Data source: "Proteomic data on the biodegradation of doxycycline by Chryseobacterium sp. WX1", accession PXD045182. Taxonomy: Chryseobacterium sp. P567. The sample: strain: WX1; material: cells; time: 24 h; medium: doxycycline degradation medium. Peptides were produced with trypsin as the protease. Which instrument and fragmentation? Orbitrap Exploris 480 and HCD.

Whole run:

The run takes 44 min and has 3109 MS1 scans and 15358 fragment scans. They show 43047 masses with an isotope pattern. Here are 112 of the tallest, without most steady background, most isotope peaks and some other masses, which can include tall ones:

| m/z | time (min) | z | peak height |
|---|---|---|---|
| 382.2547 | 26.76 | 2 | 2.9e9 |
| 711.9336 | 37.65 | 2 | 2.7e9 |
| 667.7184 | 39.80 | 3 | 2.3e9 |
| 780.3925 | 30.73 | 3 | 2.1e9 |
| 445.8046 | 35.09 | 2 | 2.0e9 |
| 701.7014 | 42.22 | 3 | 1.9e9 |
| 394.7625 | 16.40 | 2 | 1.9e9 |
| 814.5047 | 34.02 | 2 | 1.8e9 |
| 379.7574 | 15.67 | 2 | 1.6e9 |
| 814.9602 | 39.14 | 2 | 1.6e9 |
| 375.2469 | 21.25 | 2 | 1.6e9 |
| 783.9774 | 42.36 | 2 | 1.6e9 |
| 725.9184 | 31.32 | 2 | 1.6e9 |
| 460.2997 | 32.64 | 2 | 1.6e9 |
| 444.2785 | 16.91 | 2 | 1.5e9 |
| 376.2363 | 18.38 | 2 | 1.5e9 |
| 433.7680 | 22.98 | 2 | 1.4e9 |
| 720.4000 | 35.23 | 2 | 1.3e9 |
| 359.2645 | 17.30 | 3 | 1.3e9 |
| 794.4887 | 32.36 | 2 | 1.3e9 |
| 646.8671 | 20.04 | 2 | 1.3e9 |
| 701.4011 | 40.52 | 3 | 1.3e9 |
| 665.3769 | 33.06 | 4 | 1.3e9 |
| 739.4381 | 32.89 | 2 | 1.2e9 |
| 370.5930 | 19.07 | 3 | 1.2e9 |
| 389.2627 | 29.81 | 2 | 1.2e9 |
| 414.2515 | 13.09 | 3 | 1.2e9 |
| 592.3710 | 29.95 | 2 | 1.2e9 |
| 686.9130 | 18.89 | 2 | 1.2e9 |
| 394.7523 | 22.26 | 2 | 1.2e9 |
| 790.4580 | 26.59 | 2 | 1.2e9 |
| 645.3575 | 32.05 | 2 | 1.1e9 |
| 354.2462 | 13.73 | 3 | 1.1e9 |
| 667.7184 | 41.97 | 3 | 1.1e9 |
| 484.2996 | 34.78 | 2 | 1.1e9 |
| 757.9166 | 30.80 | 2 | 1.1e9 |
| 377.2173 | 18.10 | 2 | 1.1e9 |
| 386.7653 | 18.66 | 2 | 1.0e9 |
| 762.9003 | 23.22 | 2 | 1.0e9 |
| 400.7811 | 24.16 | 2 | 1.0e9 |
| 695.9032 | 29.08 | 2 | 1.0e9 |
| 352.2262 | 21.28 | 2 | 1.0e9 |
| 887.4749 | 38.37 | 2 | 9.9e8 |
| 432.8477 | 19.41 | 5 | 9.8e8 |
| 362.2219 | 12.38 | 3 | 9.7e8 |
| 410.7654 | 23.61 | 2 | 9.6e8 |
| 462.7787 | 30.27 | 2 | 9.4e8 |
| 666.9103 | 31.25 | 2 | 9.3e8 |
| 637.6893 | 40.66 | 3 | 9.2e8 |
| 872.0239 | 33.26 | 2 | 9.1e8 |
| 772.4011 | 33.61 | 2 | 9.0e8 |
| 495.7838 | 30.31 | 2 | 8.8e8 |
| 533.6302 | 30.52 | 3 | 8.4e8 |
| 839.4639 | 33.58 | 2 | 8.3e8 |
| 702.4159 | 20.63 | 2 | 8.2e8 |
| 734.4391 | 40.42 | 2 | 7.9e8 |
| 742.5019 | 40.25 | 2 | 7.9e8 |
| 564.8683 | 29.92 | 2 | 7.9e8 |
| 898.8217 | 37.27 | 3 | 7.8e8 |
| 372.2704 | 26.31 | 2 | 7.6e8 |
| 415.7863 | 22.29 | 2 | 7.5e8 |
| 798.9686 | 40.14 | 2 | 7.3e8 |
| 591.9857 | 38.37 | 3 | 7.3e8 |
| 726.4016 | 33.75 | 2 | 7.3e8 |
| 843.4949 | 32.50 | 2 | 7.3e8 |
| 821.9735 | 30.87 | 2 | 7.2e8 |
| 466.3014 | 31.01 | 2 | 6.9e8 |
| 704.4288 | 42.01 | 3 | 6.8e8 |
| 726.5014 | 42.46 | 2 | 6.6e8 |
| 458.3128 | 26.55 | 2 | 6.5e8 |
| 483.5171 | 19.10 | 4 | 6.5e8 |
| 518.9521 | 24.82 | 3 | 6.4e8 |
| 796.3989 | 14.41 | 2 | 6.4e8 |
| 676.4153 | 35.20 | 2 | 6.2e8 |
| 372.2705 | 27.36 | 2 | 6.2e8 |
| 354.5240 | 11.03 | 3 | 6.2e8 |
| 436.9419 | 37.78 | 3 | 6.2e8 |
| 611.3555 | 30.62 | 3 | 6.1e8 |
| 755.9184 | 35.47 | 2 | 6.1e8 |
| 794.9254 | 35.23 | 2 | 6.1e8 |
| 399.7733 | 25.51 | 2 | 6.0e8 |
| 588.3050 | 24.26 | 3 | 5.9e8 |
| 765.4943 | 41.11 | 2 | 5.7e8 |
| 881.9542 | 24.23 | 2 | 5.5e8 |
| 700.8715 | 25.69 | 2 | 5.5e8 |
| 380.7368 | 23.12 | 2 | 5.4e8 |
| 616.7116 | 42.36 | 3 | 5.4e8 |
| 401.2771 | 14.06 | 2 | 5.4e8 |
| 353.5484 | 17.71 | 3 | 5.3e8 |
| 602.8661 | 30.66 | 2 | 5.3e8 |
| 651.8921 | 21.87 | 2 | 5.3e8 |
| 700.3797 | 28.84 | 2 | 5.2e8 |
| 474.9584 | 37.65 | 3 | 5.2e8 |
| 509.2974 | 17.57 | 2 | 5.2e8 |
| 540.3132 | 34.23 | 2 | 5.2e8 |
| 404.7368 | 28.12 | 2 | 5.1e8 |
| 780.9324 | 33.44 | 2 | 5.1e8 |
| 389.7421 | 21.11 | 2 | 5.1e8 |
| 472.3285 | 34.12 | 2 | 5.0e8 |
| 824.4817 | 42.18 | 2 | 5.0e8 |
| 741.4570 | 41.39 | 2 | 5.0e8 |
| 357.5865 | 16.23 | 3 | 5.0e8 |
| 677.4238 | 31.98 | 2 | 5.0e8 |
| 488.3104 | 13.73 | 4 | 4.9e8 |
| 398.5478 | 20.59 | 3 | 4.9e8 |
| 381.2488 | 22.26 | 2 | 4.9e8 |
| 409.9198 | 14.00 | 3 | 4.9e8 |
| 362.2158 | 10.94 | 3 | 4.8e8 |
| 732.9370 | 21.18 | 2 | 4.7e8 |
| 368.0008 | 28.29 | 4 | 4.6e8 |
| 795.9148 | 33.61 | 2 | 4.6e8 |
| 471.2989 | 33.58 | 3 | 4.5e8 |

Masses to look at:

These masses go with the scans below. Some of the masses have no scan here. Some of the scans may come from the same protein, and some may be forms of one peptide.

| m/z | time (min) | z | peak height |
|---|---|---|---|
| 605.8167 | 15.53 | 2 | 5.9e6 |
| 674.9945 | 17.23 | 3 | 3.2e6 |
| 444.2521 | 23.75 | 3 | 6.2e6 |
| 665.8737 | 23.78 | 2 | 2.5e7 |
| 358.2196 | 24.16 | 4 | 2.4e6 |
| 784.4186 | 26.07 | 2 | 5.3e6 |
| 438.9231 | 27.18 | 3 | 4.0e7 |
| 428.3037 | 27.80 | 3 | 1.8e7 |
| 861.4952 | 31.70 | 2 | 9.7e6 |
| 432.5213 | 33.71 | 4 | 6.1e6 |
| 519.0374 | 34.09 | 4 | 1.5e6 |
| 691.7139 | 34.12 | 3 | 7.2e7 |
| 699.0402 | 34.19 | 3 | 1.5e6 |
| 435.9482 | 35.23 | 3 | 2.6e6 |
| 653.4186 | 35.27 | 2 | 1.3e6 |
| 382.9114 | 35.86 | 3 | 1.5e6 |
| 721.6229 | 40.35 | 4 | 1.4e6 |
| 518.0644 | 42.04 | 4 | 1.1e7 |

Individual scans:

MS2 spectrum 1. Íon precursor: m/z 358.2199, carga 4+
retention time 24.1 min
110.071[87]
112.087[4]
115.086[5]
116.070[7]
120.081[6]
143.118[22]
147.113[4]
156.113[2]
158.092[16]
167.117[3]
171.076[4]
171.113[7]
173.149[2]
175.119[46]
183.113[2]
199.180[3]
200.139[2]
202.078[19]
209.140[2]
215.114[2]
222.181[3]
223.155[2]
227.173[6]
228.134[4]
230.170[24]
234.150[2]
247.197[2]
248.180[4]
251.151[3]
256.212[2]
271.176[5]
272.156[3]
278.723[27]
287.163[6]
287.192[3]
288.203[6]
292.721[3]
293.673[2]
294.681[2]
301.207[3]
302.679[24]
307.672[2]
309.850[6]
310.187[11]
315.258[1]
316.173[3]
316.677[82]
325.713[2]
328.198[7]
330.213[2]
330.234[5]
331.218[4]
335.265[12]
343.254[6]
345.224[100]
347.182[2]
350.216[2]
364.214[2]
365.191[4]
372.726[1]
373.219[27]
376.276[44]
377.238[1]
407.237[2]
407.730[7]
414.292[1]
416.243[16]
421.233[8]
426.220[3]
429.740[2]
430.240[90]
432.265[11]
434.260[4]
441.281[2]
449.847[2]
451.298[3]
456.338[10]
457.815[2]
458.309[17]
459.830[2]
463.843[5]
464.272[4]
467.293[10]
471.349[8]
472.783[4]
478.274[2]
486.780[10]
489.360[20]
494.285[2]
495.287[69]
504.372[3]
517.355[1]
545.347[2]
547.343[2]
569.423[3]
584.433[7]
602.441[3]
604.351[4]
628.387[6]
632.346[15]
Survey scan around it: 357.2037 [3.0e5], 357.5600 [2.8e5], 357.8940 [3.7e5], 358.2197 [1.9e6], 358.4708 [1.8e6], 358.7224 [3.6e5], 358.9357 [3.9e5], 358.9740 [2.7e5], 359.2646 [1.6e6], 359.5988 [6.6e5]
Ion assignments:
ion	m/z
y1+	175.119
y2+	288.203
y3+	345.224
y4+	458.309
b1+	301.207
b3+	495.287
b4+	632.346
b4++	316.677
b5++	373.219
b6++	430.240
b6+++	287.163
b7++	486.780
y1-NH3+	158.092
y2-NH3+	271.176
y3-NH3+	328.198
y4-NH3+	441.281
b4-H2O++	307.672
b5-H2O++	364.214
b6-H2O++	421.233
b7-NH3++	478.274
a2+	330.234
a3+	467.293
a4+	604.351
int(LG-CO)	143.118
int(LG)	171.113
int(LL-CO)	199.180
int(IN-CO)	200.139
int(HI-CO)	223.155
int(LL)	227.173
int(IN)	228.134
int(HI)	251.151
int(HIN)	365.191
immonium H	110.071
immonium R-NH3	112.087
intact tag	230.170
Plausible peptides:
  (+229.16)-AGHHINLLGLR | near certain
From: Magnesium chelatase (EG352_00665, A0AAD0YPE6, Chryseobacterium indologenes)

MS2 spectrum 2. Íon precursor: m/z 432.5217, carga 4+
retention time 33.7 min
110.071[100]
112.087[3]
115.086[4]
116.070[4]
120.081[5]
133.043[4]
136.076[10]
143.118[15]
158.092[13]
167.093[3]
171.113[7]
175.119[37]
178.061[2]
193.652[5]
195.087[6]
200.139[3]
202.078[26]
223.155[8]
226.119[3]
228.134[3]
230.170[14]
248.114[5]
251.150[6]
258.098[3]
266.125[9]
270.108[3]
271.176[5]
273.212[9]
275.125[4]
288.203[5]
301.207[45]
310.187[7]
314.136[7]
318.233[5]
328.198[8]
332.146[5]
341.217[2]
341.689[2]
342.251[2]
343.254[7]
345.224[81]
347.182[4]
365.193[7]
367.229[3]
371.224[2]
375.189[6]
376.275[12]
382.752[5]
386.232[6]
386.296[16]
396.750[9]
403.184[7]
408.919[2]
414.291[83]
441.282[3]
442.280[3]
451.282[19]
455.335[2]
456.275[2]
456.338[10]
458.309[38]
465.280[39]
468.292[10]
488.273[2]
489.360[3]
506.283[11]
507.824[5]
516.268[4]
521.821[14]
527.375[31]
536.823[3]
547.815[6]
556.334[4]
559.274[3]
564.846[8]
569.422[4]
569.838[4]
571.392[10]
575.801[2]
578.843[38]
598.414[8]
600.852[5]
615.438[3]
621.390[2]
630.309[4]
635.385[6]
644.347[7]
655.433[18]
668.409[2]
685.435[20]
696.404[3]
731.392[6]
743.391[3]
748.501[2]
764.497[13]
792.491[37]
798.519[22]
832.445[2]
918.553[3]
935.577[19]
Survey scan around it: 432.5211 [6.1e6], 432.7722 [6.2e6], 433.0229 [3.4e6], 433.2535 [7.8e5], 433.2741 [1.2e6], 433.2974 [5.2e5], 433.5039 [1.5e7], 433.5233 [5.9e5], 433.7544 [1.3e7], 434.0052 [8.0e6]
Against scan 1, this peptide measures about 297.21 Da heavier. The peaks in common include that scan's b1+, y1+, y2+, y3+ and y4+. Shifted by that mass, divided by the ion's charge: that scan's b3+ to 792.491 (b6+ here), b4++ to 465.280 (b7++ here), b5++ to 521.821 (b8++ here), b6++ to 578.843 (b9++ here), b6+++ to 386.232 (b9+++ here).
Ion assignments:
ion	m/z
y1+	175.119
y2+	288.203
y3+	345.224
y4+	458.309
y5+	571.392
y6+	685.435
y7+	798.519
y8+	935.577
y8++	468.292
y9++	536.823
y11++	600.852
b1+	301.207
b2+	414.291
b3+	527.375
b4+	598.414
b5+	655.433
b6+	792.491
b6++	396.750
b7++	465.280
b8++	521.821
b9++	578.843
b9+++	386.232
b10++	635.385
y1-NH3+	158.092
y2-NH3+	271.176
y3-NH3+	328.198
y4-NH3+	441.282
y6-NH3+	668.409
y8-NH3+	918.553
b7-H2O++	456.275
b9-H2O++	569.838
a1+	273.212
a2+	386.296
a6+	764.497
int(LG-CO)	143.118
int(GH-CO)	167.093
int(LG)	171.113
int(GH)	195.087
int(IN-CO)	200.139
int(HI-CO)	223.155
int(IN)	228.134
int(HI)	251.150
int(AGH)	266.125
int(HH)	275.125
int(GHH)	332.146
int(INL)	341.217
int(HIN)	365.193
int(AGHH)	403.184
immonium H	110.071
immonium R-NH3	112.087
intact tag	230.170
Plausible peptides:
  (+229.16)-AILAGHHINLLGLR | near certain
From: Magnesium chelatase (EG352_00665, A0AAD0YPE6, Chryseobacterium indologenes)

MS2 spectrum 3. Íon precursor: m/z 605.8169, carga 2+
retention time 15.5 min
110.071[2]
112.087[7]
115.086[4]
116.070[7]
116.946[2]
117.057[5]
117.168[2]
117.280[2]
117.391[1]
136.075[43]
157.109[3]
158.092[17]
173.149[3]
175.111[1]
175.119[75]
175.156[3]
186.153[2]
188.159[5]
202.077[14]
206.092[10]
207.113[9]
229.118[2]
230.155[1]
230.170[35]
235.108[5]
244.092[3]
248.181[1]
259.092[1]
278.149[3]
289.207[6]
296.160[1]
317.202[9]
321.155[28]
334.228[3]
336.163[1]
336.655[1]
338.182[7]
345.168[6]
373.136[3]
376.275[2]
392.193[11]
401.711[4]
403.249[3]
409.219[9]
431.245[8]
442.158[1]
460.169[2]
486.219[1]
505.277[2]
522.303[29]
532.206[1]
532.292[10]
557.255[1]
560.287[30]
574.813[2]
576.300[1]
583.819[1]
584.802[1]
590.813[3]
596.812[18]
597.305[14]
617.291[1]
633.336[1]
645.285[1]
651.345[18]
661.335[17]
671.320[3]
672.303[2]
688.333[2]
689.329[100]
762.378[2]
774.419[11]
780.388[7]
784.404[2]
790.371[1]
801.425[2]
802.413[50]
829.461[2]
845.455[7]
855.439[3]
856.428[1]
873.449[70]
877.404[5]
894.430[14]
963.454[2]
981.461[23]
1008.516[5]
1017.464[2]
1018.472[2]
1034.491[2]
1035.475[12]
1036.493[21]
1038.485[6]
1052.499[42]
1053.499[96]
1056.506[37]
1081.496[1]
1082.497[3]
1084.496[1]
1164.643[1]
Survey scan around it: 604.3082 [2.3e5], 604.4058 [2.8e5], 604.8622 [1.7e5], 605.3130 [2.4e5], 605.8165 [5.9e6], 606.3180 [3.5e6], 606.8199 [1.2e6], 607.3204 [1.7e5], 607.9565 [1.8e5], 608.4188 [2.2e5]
Ion assignments:
ion	m/z
y1+	175.119
y2+	338.182
y3+	409.219
y4+	522.303
y5+	651.345
y7+	894.430
b1+	317.202
b3+	560.287
b4+	689.329
b5+	802.413
b6+	873.449
y1-H2O+	157.109
y1-NH3+	158.092
y2-NH3+	321.155
y3-NH3+	392.193
y4-NH3+	505.277
y5-H2O+	633.336
y6-NH3+	762.378
y7-NH3+	877.404
b4-H2O+	671.320
b4-NH3+	672.303
b5-H2O+	784.404
b6-H2O+	855.439
b6-NH3+	856.428
a1+	289.207
a3+	532.292
a4+	661.335
a5+	774.419
a6+	845.455
p-H2O++	596.812
p-NH3++	597.305
int(AY-CO)	207.113
int(AY)	235.108
int(DQ)	244.092
int(DQE)	373.136
int(DQEI)	486.219
immonium R-NH3	112.087
immonium Y	136.075
intact tag	230.170
Plausible peptides:
  (+229.16)-SDQEIAYR | near certain
From: Threonine synthase (EG352_11445, A0AAD0YW29, Chryseobacterium indologenes)

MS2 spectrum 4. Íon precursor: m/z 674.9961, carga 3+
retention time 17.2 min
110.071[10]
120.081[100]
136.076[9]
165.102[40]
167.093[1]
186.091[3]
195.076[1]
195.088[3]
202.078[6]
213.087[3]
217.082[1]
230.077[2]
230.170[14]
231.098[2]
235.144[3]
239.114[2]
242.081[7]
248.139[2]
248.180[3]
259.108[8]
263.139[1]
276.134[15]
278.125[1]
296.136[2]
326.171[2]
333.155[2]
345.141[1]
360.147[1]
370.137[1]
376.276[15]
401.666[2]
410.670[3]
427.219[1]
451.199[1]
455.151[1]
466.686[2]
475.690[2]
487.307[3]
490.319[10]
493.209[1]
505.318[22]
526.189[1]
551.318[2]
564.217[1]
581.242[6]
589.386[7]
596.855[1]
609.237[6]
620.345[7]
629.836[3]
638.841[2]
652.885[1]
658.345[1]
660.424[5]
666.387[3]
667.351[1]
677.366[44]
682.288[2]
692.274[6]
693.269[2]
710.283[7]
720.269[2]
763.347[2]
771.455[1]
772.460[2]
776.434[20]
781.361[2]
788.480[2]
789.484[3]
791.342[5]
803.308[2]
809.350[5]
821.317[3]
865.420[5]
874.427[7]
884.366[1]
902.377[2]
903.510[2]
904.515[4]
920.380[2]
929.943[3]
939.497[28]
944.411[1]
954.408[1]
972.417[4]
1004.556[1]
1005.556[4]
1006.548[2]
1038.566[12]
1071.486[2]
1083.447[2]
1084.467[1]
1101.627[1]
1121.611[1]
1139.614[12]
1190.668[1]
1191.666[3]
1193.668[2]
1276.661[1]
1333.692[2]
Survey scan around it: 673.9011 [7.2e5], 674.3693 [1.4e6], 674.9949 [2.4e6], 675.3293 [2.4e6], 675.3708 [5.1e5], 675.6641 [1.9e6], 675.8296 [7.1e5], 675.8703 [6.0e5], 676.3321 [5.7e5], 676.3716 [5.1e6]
Ion assignments:
ion	m/z
y1+	376.276
y2+	505.318
y3+	620.345
y4+	677.366
y5+	776.434
y6+	939.497
y7+	1038.566
y8+	1139.614
y9++	638.841
y10+	1333.692
y10++	667.351
y15++	874.427
b2+	276.134
b3+	333.155
b9+	884.366
b10++	493.209
y2-H2O+	487.307
y8-H2O+	1121.611
y9-H2O++	629.836
y10-H2O++	658.345
y15-H2O++	865.420
y16-NH3++	929.943
b2-NH3+	259.108
a2+	248.139
int(GH-CO)	167.093
int(GH)	195.088
int(DN)	230.077
int(VY-CO)	235.144
int(HT)	239.114
int(VY)	263.139
int(GHT-H2O)	278.125
int(GHT)	296.136
immonium H	110.071
immonium F	120.081
immonium Y	136.076
intact tag	230.170
Plausible peptides:
  FQGGDNAGHTVYVGDEK(+229.16) | near certain
From: Adenylosuccinate synthetase (purA, A0A411DQU9, Chryseobacterium indologenes)

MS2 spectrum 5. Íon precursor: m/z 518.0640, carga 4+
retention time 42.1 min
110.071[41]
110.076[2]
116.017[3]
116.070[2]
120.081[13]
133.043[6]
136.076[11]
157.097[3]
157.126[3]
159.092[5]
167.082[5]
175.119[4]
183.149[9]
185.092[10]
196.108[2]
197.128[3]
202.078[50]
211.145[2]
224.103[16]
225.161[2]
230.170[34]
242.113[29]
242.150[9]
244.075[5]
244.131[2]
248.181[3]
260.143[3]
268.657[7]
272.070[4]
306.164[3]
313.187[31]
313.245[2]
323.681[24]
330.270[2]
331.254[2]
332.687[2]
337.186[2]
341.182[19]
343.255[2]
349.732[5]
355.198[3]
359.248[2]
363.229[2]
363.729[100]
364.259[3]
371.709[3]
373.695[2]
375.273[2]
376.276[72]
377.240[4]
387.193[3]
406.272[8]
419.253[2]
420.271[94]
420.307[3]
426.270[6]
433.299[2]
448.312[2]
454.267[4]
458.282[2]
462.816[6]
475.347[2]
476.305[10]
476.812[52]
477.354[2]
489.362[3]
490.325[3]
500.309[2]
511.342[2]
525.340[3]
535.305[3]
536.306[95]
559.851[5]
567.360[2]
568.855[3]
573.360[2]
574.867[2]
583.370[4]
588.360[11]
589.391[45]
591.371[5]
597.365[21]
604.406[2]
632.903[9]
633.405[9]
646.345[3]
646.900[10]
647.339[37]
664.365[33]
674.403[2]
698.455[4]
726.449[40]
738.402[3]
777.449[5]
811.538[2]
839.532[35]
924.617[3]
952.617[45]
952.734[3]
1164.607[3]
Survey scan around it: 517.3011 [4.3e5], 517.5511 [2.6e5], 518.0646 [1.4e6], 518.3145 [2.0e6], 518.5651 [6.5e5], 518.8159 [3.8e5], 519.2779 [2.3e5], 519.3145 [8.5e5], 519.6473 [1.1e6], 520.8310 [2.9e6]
Ion assignments:
ion	m/z
y1+	376.276
y2+	536.306
y2++	268.657
y3+	664.365
y3++	332.687
y4+	777.449
b1+	377.240
b2+	476.305
b3+	589.391
b4+	726.449
b4++	363.729
b5+	839.532
b5++	420.271
b6+	952.617
b6++	476.812
b7++	525.340
b8++	568.855
b9++	597.365
b10++	646.900
y1-NH3+	359.248
y2-NH3++	260.143
y3-NH3+	647.339
b8-H2O++	559.851
b9-H2O++	588.360
a2+	448.312
a4+	698.455
a5+	811.538
a6+	924.617
int(GV)	157.097
int(PS-H2O)	167.082
int(LP-CO)	183.149
int(PS)	185.092
int(LP)	211.145
int(PSG-H2O)	224.103
int(PSG)	242.113
int(LQ)	242.150
int(SGV)	244.131
int(PSGV)	341.182
int(LPSG)	355.198
int(PSGVL)	454.267
immonium H	110.071
immonium F	120.081
immonium C(cam)	133.043
intact tag	230.170
Plausible peptides:
  (+229.16)-FVLHLLPSGVLQC(+57.02)K(+229.16) | near certain
From: Adenylosuccinate synthetase (purA, A0A411DQU9, Chryseobacterium indologenes)

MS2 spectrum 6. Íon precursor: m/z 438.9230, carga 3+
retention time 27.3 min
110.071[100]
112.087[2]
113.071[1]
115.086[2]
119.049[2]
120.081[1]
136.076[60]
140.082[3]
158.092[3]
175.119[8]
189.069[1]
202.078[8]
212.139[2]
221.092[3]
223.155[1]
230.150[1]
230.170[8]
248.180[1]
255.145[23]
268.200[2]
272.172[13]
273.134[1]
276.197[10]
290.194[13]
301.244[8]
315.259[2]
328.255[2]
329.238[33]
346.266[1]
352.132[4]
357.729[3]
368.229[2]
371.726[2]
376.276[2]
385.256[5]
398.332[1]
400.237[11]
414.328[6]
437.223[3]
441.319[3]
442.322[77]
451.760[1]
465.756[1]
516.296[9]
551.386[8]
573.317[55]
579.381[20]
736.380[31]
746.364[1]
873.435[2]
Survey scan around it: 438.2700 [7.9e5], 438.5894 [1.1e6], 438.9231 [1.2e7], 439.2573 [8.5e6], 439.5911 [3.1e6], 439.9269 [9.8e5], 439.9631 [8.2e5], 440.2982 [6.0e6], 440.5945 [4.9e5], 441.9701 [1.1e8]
Ion assignments:
ion	m/z
y1+	175.119
y2+	272.172
y3+	385.256
y4+	516.296
y5+	573.317
y6+	736.380
y7+	873.435
y7++	437.223
b1+	329.238
b2+	442.322
b3+	579.381
b3++	290.194
b4++	371.726
b5++	400.237
b6++	465.756
y1-NH3+	158.092
y2-NH3+	255.145
y3-NH3+	368.229
a1+	301.244
a2+	414.328
a3+	551.386
int(GM)	189.069
int(YG)	221.092
int(YGM)	352.132
immonium H	110.071
immonium R-NH3	112.087
immonium Y	136.076
intact tag	230.170
Plausible peptides:
  (+229.16)-VLHYGMIPR | near certain
From: Magnesium chelatase (EG352_00665, A0AAD0YPE6, Chryseobacterium indologenes)

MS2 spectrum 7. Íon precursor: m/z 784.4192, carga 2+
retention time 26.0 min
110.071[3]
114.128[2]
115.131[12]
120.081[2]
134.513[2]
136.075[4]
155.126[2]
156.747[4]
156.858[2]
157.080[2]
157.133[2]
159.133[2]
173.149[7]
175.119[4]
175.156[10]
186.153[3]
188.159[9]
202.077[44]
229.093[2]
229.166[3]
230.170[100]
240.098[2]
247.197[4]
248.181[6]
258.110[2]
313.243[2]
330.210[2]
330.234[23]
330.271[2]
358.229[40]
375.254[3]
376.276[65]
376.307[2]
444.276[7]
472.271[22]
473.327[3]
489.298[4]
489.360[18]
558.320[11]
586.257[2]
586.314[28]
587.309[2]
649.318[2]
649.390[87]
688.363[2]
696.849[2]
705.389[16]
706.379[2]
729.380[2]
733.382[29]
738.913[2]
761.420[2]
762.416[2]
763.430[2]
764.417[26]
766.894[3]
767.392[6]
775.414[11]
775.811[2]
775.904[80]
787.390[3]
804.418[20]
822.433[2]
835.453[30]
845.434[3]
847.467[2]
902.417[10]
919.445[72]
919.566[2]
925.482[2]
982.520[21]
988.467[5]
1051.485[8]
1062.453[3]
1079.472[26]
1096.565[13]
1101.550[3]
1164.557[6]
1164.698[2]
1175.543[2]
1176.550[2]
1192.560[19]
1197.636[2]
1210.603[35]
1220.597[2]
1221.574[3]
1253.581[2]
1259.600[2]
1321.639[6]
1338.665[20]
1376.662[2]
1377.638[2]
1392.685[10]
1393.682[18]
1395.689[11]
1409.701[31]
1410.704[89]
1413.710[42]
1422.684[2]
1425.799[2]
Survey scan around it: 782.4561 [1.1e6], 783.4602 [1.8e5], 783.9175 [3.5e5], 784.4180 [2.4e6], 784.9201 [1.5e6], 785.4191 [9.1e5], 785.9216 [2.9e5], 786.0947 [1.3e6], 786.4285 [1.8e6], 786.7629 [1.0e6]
Ion assignments:
ion	m/z
y1+	376.276
y2+	489.360
y3+	649.390
y4+	764.417
y5+	835.453
y6+	982.520
y7+	1096.565
y8+	1210.603
b1+	358.229
b2+	472.271
b3+	586.314
b4+	733.382
b5+	804.418
b6+	919.445
b7+	1079.472
b8+	1192.560
b5-NH3+	787.390
b6-NH3+	902.417
b7-NH3+	1062.453
b8-NH3+	1175.543
a1+	330.234
a2+	444.276
a3+	558.320
a4+	705.389
a7+	1051.485
p-H2O++	775.414
p-NH3++	775.904
int(NN)	229.093
immonium F	120.081
intact tag	230.170
b8-NH3+ M+1	1176.550
Plausible peptides:
  (+229.16)-QNNFADC(+57.02)IK(+229.16) | near certain
From: DUF4919 domain-containing protein (EU348_18400, A0A411DRS1, Chryseobacterium indologenes)

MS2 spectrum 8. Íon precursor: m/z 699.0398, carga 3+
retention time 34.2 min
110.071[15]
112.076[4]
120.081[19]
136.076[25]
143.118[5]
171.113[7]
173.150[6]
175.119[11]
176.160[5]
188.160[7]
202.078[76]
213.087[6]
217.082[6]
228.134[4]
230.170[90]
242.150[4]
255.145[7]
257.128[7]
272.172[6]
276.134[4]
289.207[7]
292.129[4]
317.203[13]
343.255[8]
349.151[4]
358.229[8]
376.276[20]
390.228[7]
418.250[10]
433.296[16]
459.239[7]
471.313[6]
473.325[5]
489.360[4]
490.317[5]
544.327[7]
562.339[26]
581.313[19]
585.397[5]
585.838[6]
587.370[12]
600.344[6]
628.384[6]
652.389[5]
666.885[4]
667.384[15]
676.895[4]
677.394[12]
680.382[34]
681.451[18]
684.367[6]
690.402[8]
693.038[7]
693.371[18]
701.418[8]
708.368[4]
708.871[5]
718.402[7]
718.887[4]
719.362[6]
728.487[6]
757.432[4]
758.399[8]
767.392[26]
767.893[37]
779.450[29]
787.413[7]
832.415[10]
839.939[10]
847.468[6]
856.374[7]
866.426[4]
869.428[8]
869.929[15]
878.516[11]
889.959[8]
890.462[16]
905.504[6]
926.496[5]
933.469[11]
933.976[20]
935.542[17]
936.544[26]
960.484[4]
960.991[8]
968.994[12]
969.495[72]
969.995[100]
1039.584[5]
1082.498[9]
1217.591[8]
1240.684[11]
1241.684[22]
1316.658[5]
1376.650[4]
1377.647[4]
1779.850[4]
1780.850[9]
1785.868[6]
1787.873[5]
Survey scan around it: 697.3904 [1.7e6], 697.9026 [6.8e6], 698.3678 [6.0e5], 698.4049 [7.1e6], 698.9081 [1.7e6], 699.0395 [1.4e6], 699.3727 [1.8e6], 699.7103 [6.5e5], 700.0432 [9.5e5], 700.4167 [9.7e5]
Ion assignments:
ion	m/z
y1+	376.276
y2+	433.296
y3+	562.339
y9+	1217.591
y10+	1316.658
y11++	708.368
y14++	889.959
b1+	317.203
b2+	418.250
b3+	581.313
b4+	680.382
b5+	779.450
b6+	878.516
b7+	935.542
y3-H2O+	544.327
a1+	289.207
a4+	652.389
p-H2O+++	693.038
p-NH3+++	693.371
int(QYG)	349.151
immonium Y	136.076
intact tag	230.170
y11++ M+1	708.871
y14++ M+1	890.462
Plausible peptides:
  (+229.16)-STYVVVGLQYGDEGK(+229.16) plus a sodium ion in place of a proton (+21.982 Da), site not determined | very likely
From: Adenylosuccinate synthetase (purA, A0A411DQU9, Chryseobacterium indologenes)

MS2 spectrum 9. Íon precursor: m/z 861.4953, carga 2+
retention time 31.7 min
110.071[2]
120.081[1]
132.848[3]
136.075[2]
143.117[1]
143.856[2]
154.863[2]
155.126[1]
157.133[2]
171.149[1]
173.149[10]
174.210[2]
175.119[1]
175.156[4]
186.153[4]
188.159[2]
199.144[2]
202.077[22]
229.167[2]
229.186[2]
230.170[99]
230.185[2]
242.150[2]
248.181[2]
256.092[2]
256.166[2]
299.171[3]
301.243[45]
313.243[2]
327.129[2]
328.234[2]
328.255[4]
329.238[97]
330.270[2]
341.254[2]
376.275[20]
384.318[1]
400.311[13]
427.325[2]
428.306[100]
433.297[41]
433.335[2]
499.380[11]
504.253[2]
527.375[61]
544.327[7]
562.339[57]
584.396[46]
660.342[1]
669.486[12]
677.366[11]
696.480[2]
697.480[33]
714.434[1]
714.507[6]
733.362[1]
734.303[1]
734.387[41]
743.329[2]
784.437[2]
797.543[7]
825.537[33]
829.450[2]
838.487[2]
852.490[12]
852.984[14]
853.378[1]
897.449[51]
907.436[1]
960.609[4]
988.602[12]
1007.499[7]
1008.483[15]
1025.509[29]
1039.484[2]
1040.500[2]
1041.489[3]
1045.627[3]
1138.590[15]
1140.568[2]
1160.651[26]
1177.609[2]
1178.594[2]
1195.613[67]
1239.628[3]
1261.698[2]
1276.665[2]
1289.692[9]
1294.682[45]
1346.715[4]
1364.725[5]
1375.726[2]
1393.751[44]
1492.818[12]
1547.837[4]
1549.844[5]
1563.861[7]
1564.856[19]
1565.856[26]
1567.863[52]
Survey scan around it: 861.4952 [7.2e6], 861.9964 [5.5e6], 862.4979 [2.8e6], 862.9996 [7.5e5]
Against scan 8, the neutral mass is about 373.12 Da lighter. The peaks in common include that scan's y1+, y2+ and y3+.
Ion assignments:
ion	m/z
y1+	376.275
y2+	433.297
y3+	562.339
y4+	677.366
y5+	734.387
y6+	897.449
y7+	1025.509
y8+	1138.590
y9+	1195.613
y10+	1294.682
y11+	1393.751
b1+	329.238
b2+	428.306
b3+	527.375
b4+	584.396
b5+	697.480
b6+	825.537
b7+	988.602
b8+	1045.627
b9+	1160.651
b10+	1289.692
b11+	1346.715
y3-H2O+	544.327
y4-NH3+	660.342
y7-H2O+	1007.499
y7-NH3+	1008.483
y7-H2O++	504.253
y9-H2O+	1177.609
y9-NH3+	1178.594
y10-H2O+	1276.665
a1+	301.243
a2+	400.311
a3+	499.380
a5+	669.486
a6+	797.543
a7+	960.609
a10+	1261.698
p-H2O++	852.490
p-NH3++	852.984
int(VV-CO)	171.149
int(VV)	199.144
int(LQ)	242.150
int(VVG)	256.166
int(GLQ)	299.171
immonium Y	136.075
intact tag	230.170
Plausible peptides:
  (+229.16)-VVVGLQYGDEGK(+229.16) | near certain
From: Adenylosuccinate synthetase (purA, A0A411DQU9, Chryseobacterium indologenes)

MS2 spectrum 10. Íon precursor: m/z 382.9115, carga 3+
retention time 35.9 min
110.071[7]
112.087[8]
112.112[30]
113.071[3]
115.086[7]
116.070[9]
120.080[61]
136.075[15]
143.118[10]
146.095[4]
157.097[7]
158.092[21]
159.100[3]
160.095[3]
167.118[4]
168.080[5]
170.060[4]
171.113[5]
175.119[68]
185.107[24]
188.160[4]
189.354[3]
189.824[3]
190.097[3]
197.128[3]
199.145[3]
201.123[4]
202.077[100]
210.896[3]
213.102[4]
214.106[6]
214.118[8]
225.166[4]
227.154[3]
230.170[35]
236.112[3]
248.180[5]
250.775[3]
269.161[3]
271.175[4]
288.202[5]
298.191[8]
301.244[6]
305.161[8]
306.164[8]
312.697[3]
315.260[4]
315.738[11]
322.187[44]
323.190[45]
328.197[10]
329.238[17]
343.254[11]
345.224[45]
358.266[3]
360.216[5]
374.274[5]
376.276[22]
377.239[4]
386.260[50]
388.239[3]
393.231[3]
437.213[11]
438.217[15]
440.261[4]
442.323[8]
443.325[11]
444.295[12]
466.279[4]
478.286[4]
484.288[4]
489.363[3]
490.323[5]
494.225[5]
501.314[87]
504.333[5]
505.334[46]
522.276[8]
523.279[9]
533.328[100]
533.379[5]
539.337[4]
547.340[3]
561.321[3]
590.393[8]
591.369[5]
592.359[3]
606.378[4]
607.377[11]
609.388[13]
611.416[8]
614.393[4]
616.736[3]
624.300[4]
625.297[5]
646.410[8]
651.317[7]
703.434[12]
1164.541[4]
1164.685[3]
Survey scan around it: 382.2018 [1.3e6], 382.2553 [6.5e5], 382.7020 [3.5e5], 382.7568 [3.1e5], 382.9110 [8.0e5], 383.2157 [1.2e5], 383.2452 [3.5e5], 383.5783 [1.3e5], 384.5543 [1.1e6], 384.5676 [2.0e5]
Ion assignments:
ion	m/z
y1+	175.119
y2+	288.202
y3+	345.224
y4+	444.295
y5+	501.314
y6+	614.393
b1+	329.238
b2+	386.260
b3+	533.328
b4+	646.410
b5+	703.434
y1-NH3+	158.092
y2-NH3+	271.175
y3-NH3+	328.197
y5-NH3+	484.288
a1+	301.244
a2+	358.266
a3+	505.334
p-NH3+++	377.239
int(IG-CO)	143.118
int(GV)	157.097
int(IG)	171.113
int(GVG)	214.118
immonium R-NH3	112.087
immonium F	120.080
intact tag	230.170
Plausible peptides:
  (+229.16)-VGFIGVGLR | near certain
From: Gfo/Idh/MocA family oxidoreductase (EU348_10150, A0A411DME3, Chryseobacterium indologenes)

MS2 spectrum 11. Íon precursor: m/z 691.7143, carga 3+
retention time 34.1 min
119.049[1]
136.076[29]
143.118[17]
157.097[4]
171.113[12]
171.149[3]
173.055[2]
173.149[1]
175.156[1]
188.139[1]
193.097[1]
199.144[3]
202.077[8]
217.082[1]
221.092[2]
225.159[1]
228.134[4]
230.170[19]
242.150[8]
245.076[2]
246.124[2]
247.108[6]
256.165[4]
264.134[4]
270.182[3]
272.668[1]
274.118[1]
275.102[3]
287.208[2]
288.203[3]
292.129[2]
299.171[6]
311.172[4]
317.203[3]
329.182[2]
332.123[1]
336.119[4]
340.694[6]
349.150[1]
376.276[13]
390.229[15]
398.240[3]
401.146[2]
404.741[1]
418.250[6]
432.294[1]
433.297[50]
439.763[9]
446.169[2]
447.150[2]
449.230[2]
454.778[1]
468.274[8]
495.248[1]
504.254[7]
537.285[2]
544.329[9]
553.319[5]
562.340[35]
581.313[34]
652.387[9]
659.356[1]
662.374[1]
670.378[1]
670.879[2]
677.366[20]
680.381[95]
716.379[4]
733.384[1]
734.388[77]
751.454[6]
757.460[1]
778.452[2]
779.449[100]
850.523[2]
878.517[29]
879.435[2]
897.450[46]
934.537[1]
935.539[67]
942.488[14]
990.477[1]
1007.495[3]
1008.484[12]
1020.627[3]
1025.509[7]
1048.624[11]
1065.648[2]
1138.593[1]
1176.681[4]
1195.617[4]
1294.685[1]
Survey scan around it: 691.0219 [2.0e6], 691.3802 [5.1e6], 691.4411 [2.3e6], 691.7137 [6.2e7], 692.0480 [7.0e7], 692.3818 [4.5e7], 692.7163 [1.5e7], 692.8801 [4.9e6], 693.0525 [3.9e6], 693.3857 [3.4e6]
Against scan 8, the neutral mass is about 21.98 Da lighter. The peaks in common include that scan's b3+, b4+, b5+, b6+, b7+, y1+, y2+ and y3+. Moved by the same mass: that scan's y9+ to 1195.617, y10+ to 1294.685.
Ion assignments:
ion	m/z
y1+	376.276
y2+	433.297
y3+	562.340
y4+	677.366
y5+	734.388
y6+	897.450
y6++	449.230
y7+	1025.509
y8+	1138.593
y9+	1195.617
y10+	1294.685
b1+	317.203
b2+	418.250
b3+	581.313
b4+	680.381
b5+	779.449
b6+	878.517
b7+	935.539
b8+	1048.624
b9+	1176.681
y3-H2O+	544.329
y3-H2O++	272.668
y4-H2O+	659.356
y5-H2O+	716.379
y6-H2O+	879.435
y7-H2O+	1007.495
y7-NH3+	1008.484
y7-H2O++	504.254
b4-H2O+	662.374
a3+	553.319
a4+	652.387
a5+	751.454
a6+	850.523
a8+	1020.627
int(GL-CO)	143.118
int(VG)	157.097
int(GL)	171.113
int(VV-CO)	171.149
int(GD)	173.055
int(YG-CO)	193.097
int(VV)	199.144
int(DE-CO)	217.082
int(YG)	221.092
int(LQ)	242.150
int(DE)	245.076
int(VVG)	256.165
int(QY-CO)	264.134
int(VGL)	270.182
int(QY)	292.129
int(GLQ)	299.171
int(YGD)	336.119
int(QYG)	349.150
int(VGLQ)	398.240
immonium Y	136.076
intact tag	230.170
Plausible peptides:
  (+229.16)-STYVVVGLQYGDEGK(+229.16) | near certain
From: Adenylosuccinate synthetase (purA, A0A411DQU9, Chryseobacterium indologenes)

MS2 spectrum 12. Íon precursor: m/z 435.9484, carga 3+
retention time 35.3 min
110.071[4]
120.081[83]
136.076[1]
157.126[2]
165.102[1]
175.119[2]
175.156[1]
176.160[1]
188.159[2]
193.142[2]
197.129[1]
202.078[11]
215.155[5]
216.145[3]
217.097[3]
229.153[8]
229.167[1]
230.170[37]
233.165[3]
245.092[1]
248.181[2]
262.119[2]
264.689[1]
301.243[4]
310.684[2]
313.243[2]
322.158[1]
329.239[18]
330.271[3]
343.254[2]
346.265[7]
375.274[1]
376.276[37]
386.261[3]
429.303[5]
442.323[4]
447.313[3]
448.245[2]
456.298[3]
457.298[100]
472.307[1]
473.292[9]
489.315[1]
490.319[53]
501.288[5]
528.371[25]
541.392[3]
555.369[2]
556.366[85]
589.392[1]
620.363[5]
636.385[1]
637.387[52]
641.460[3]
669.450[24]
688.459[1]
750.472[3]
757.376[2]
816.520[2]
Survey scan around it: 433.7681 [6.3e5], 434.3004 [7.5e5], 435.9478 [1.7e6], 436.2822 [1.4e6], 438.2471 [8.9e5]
Ion assignments:
ion	m/z
y1+	376.276
y2+	490.319
y3+	637.387
y4+	750.472
b1+	329.239
b2+	457.298
b3+	556.366
b4+	669.450
b5+	816.520
y2-H2O+	472.307
y2-NH3+	473.292
y3-NH3+	620.363
y3-NH3++	310.684
a1+	301.243
a2+	429.303
a3+	528.371
a4+	641.460
int(FN)	262.119
immonium F	120.081
intact tag	230.170
Plausible peptides:
  (+229.16)-VQVLFNK(+229.16) | near certain
From: non-specific protein-tyrosine kinase (EU348_12755, A0A411DNQ4, Chryseobacterium indologenes)

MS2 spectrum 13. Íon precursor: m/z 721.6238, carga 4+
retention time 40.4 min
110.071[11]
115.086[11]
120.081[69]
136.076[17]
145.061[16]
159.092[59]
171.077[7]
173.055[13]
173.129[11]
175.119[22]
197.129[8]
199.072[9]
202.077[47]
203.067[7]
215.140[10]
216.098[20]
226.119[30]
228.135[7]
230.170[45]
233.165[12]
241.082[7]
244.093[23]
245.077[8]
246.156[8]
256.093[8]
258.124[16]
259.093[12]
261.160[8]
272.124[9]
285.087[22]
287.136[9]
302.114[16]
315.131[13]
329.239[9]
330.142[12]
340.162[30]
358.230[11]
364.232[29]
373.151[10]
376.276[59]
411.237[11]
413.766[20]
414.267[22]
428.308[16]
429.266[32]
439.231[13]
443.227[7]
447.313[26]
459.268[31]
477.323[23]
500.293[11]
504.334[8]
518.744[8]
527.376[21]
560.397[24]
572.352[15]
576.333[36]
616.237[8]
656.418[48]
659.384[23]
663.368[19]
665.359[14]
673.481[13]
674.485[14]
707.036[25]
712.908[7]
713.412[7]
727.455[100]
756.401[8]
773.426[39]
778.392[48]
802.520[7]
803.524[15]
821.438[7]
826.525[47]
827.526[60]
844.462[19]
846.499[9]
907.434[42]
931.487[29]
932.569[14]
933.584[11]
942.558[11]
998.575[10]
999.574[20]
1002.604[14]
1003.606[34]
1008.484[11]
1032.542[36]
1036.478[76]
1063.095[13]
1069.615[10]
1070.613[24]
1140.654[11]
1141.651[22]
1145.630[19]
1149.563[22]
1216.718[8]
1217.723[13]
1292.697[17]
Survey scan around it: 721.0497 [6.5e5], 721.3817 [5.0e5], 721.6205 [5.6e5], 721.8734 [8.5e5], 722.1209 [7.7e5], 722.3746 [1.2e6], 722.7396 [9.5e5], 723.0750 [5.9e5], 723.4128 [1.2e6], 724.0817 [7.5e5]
Ion assignments:
ion	m/z
y1+	175.119
y2+	246.156
y4+	459.268
y5+	572.352
y6+	659.384
y7+	773.426
y8+	844.462
y10+	1032.542
y11+	1145.630
y12+	1292.697
b1+	358.230
b2+	429.266
b3+	576.333
b4+	663.368
b5+	778.392
b6+	907.434
b7+	1036.478
b8+	1149.563
y7-NH3+	756.401
a7+	1008.484
int(NSQ)	330.142
int(INSQ)	443.227
immonium F	120.081
intact tag	230.170
Plausible peptides:
  (+229.16)-QAFSDEEINSQLFLTSANSINVAR | near certain
From: a variant or close relative of Threonine synthase (EG352_11445, A0AAD0YW29, Chryseobacterium indologenes)

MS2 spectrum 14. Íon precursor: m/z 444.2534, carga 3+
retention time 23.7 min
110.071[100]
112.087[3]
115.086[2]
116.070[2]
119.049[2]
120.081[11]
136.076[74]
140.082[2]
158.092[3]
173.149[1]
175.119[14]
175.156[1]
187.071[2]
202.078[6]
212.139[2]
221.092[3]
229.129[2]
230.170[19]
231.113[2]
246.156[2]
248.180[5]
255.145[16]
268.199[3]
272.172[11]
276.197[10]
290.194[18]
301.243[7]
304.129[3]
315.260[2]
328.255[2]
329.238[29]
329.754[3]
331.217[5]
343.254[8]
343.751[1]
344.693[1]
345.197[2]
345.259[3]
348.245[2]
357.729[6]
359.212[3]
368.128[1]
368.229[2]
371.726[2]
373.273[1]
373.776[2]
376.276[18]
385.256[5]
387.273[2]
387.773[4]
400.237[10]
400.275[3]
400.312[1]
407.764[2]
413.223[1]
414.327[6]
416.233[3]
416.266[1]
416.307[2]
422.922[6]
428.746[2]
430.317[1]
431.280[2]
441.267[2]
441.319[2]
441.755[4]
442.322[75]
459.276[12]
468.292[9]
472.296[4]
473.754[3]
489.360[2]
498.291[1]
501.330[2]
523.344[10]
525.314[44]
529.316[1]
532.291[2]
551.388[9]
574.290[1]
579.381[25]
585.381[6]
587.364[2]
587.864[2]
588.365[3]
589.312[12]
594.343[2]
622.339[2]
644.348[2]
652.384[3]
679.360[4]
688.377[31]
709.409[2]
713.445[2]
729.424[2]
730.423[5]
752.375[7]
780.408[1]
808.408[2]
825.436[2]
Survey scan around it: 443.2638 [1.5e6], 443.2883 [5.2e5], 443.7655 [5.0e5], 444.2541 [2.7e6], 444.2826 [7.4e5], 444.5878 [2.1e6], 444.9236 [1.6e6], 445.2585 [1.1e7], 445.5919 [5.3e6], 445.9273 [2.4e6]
Against scan 6, this peptide measures about 15.99 Da heavier. Shared peaks include scan 6's b2+, b3+, b3++, b4++, b5++, y1+, y2+ and y3+. Shifted by that mass, divided by the ion's charge: that scan's b6++ to 473.754, y4+ to 532.291, y5+ to 589.312, y6+ to 752.375.
Ion assignments:
ion	m/z
y1+	175.119
y2+	272.172
y3+	385.256
y4+	532.291
y5+	589.312
y6+	752.375
b1+	329.238
b2+	442.322
b3+	579.381
b3++	290.194
b4++	371.726
b5++	400.237
b6++	473.754
y1-NH3+	158.092
y2-NH3+	255.145
y3-NH3+	368.229
y4-CH4SO+	468.292
y5-CH4SO+	525.314
y6-CH4SO+	688.377
y7-CH4SO+	825.436
a1+	301.243
a2+	414.327
a3+	551.388
p-CH4SO+++	422.922
int(YG)	221.092
int(YGM(+15.99))	368.128
immonium H	110.071
immonium R-NH3	112.087
immonium Y	136.076
intact tag	230.170
Plausible peptides:
  (+229.16)-VLHYGM(+15.99)IPR | near certain
From: Magnesium chelatase (EG352_00665, A0AAD0YPE6, Chryseobacterium indologenes)

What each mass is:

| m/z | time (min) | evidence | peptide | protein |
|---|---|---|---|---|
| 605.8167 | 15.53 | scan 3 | (+229.16)-SDQEIAYR | Threonine synthase (A0AAD0YW29) |
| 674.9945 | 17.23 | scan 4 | FQGGDNAGHTVYVGDEK(+229.16) | purA |
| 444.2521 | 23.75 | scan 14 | (+229.16)-VLHYGM(+15.99)IPR | Magnesium chelatase (A0AAD0YPE6) |
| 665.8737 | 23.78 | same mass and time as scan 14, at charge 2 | (+229.16)-VLHYGM(+15.99)IPR | Magnesium chelatase (A0AAD0YPE6) |
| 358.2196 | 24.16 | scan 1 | (+229.16)-AGHHINLLGLR | Magnesium chelatase (A0AAD0YPE6) |
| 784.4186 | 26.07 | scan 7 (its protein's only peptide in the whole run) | (+229.16)-QNNFADC(+57.02)IK(+229.16) | DUF4919 domain-containing protein (A0A411DRS1) (rests on one peptide) |
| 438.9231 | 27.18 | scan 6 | (+229.16)-VLHYGMIPR | Magnesium chelatase (A0AAD0YPE6) |
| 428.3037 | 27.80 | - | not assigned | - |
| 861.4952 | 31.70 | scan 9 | (+229.16)-VVVGLQYGDEGK(+229.16) | purA |
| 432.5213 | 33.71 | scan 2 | (+229.16)-AILAGHHINLLGLR | Magnesium chelatase (A0AAD0YPE6) |
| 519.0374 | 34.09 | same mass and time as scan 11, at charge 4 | (+229.16)-STYVVVGLQYGDEGK(+229.16) | purA |
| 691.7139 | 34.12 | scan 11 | (+229.16)-STYVVVGLQYGDEGK(+229.16) | purA |
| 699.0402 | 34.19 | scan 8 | (+229.16)-STYVVVGLQYGDEGK(+229.16) plus a sodium ion in place of a proton (+21.982 Da), site not determined | purA |
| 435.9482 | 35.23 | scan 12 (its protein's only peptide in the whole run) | (+229.16)-VQVLFNK(+229.16) | non-specific protein-tyrosine kinase (A0A411DNQ4) (rests on one peptide) |
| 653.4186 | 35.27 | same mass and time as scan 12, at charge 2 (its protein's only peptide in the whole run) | (+229.16)-VQVLFNK(+229.16) | non-specific protein-tyrosine kinase (A0A411DNQ4) (rests on one peptide) |
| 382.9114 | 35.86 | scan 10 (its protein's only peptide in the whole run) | (+229.16)-VGFIGVGLR | Gfo/Idh/MocA family oxidoreductase (A0A411DME3) (rests on one peptide) |
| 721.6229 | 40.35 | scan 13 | (+229.16)-QAFSDEEINSQLFLTSANSINVAR | a variant or close relative of Threonine synthase (A0AAD0YW29) |
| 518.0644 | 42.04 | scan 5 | (+229.16)-FVLHLLPSGVLQC(+57.02)K(+229.16) | purA |

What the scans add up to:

- Scans 1, 2, 6 and 14: 3 peptides of Magnesium chelatase (EG352_00665, A0AAD0YPE6, Chryseobacterium indologenes). These scans cover residues 56-69 and 165-173 of its 484 residues.
- Scans 3 and 13: 2 peptides of Threonine synthase (EG352_11445, A0AAD0YW29, Chryseobacterium indologenes) or of its close relatives.
- Scans 4, 5, 8, 9 and 11: 4 peptides of Adenylosuccinate synthetase (purA, A0A411DQU9, Chryseobacterium indologenes). These scans cover residues 2-16 and 33-63 of its 428 residues.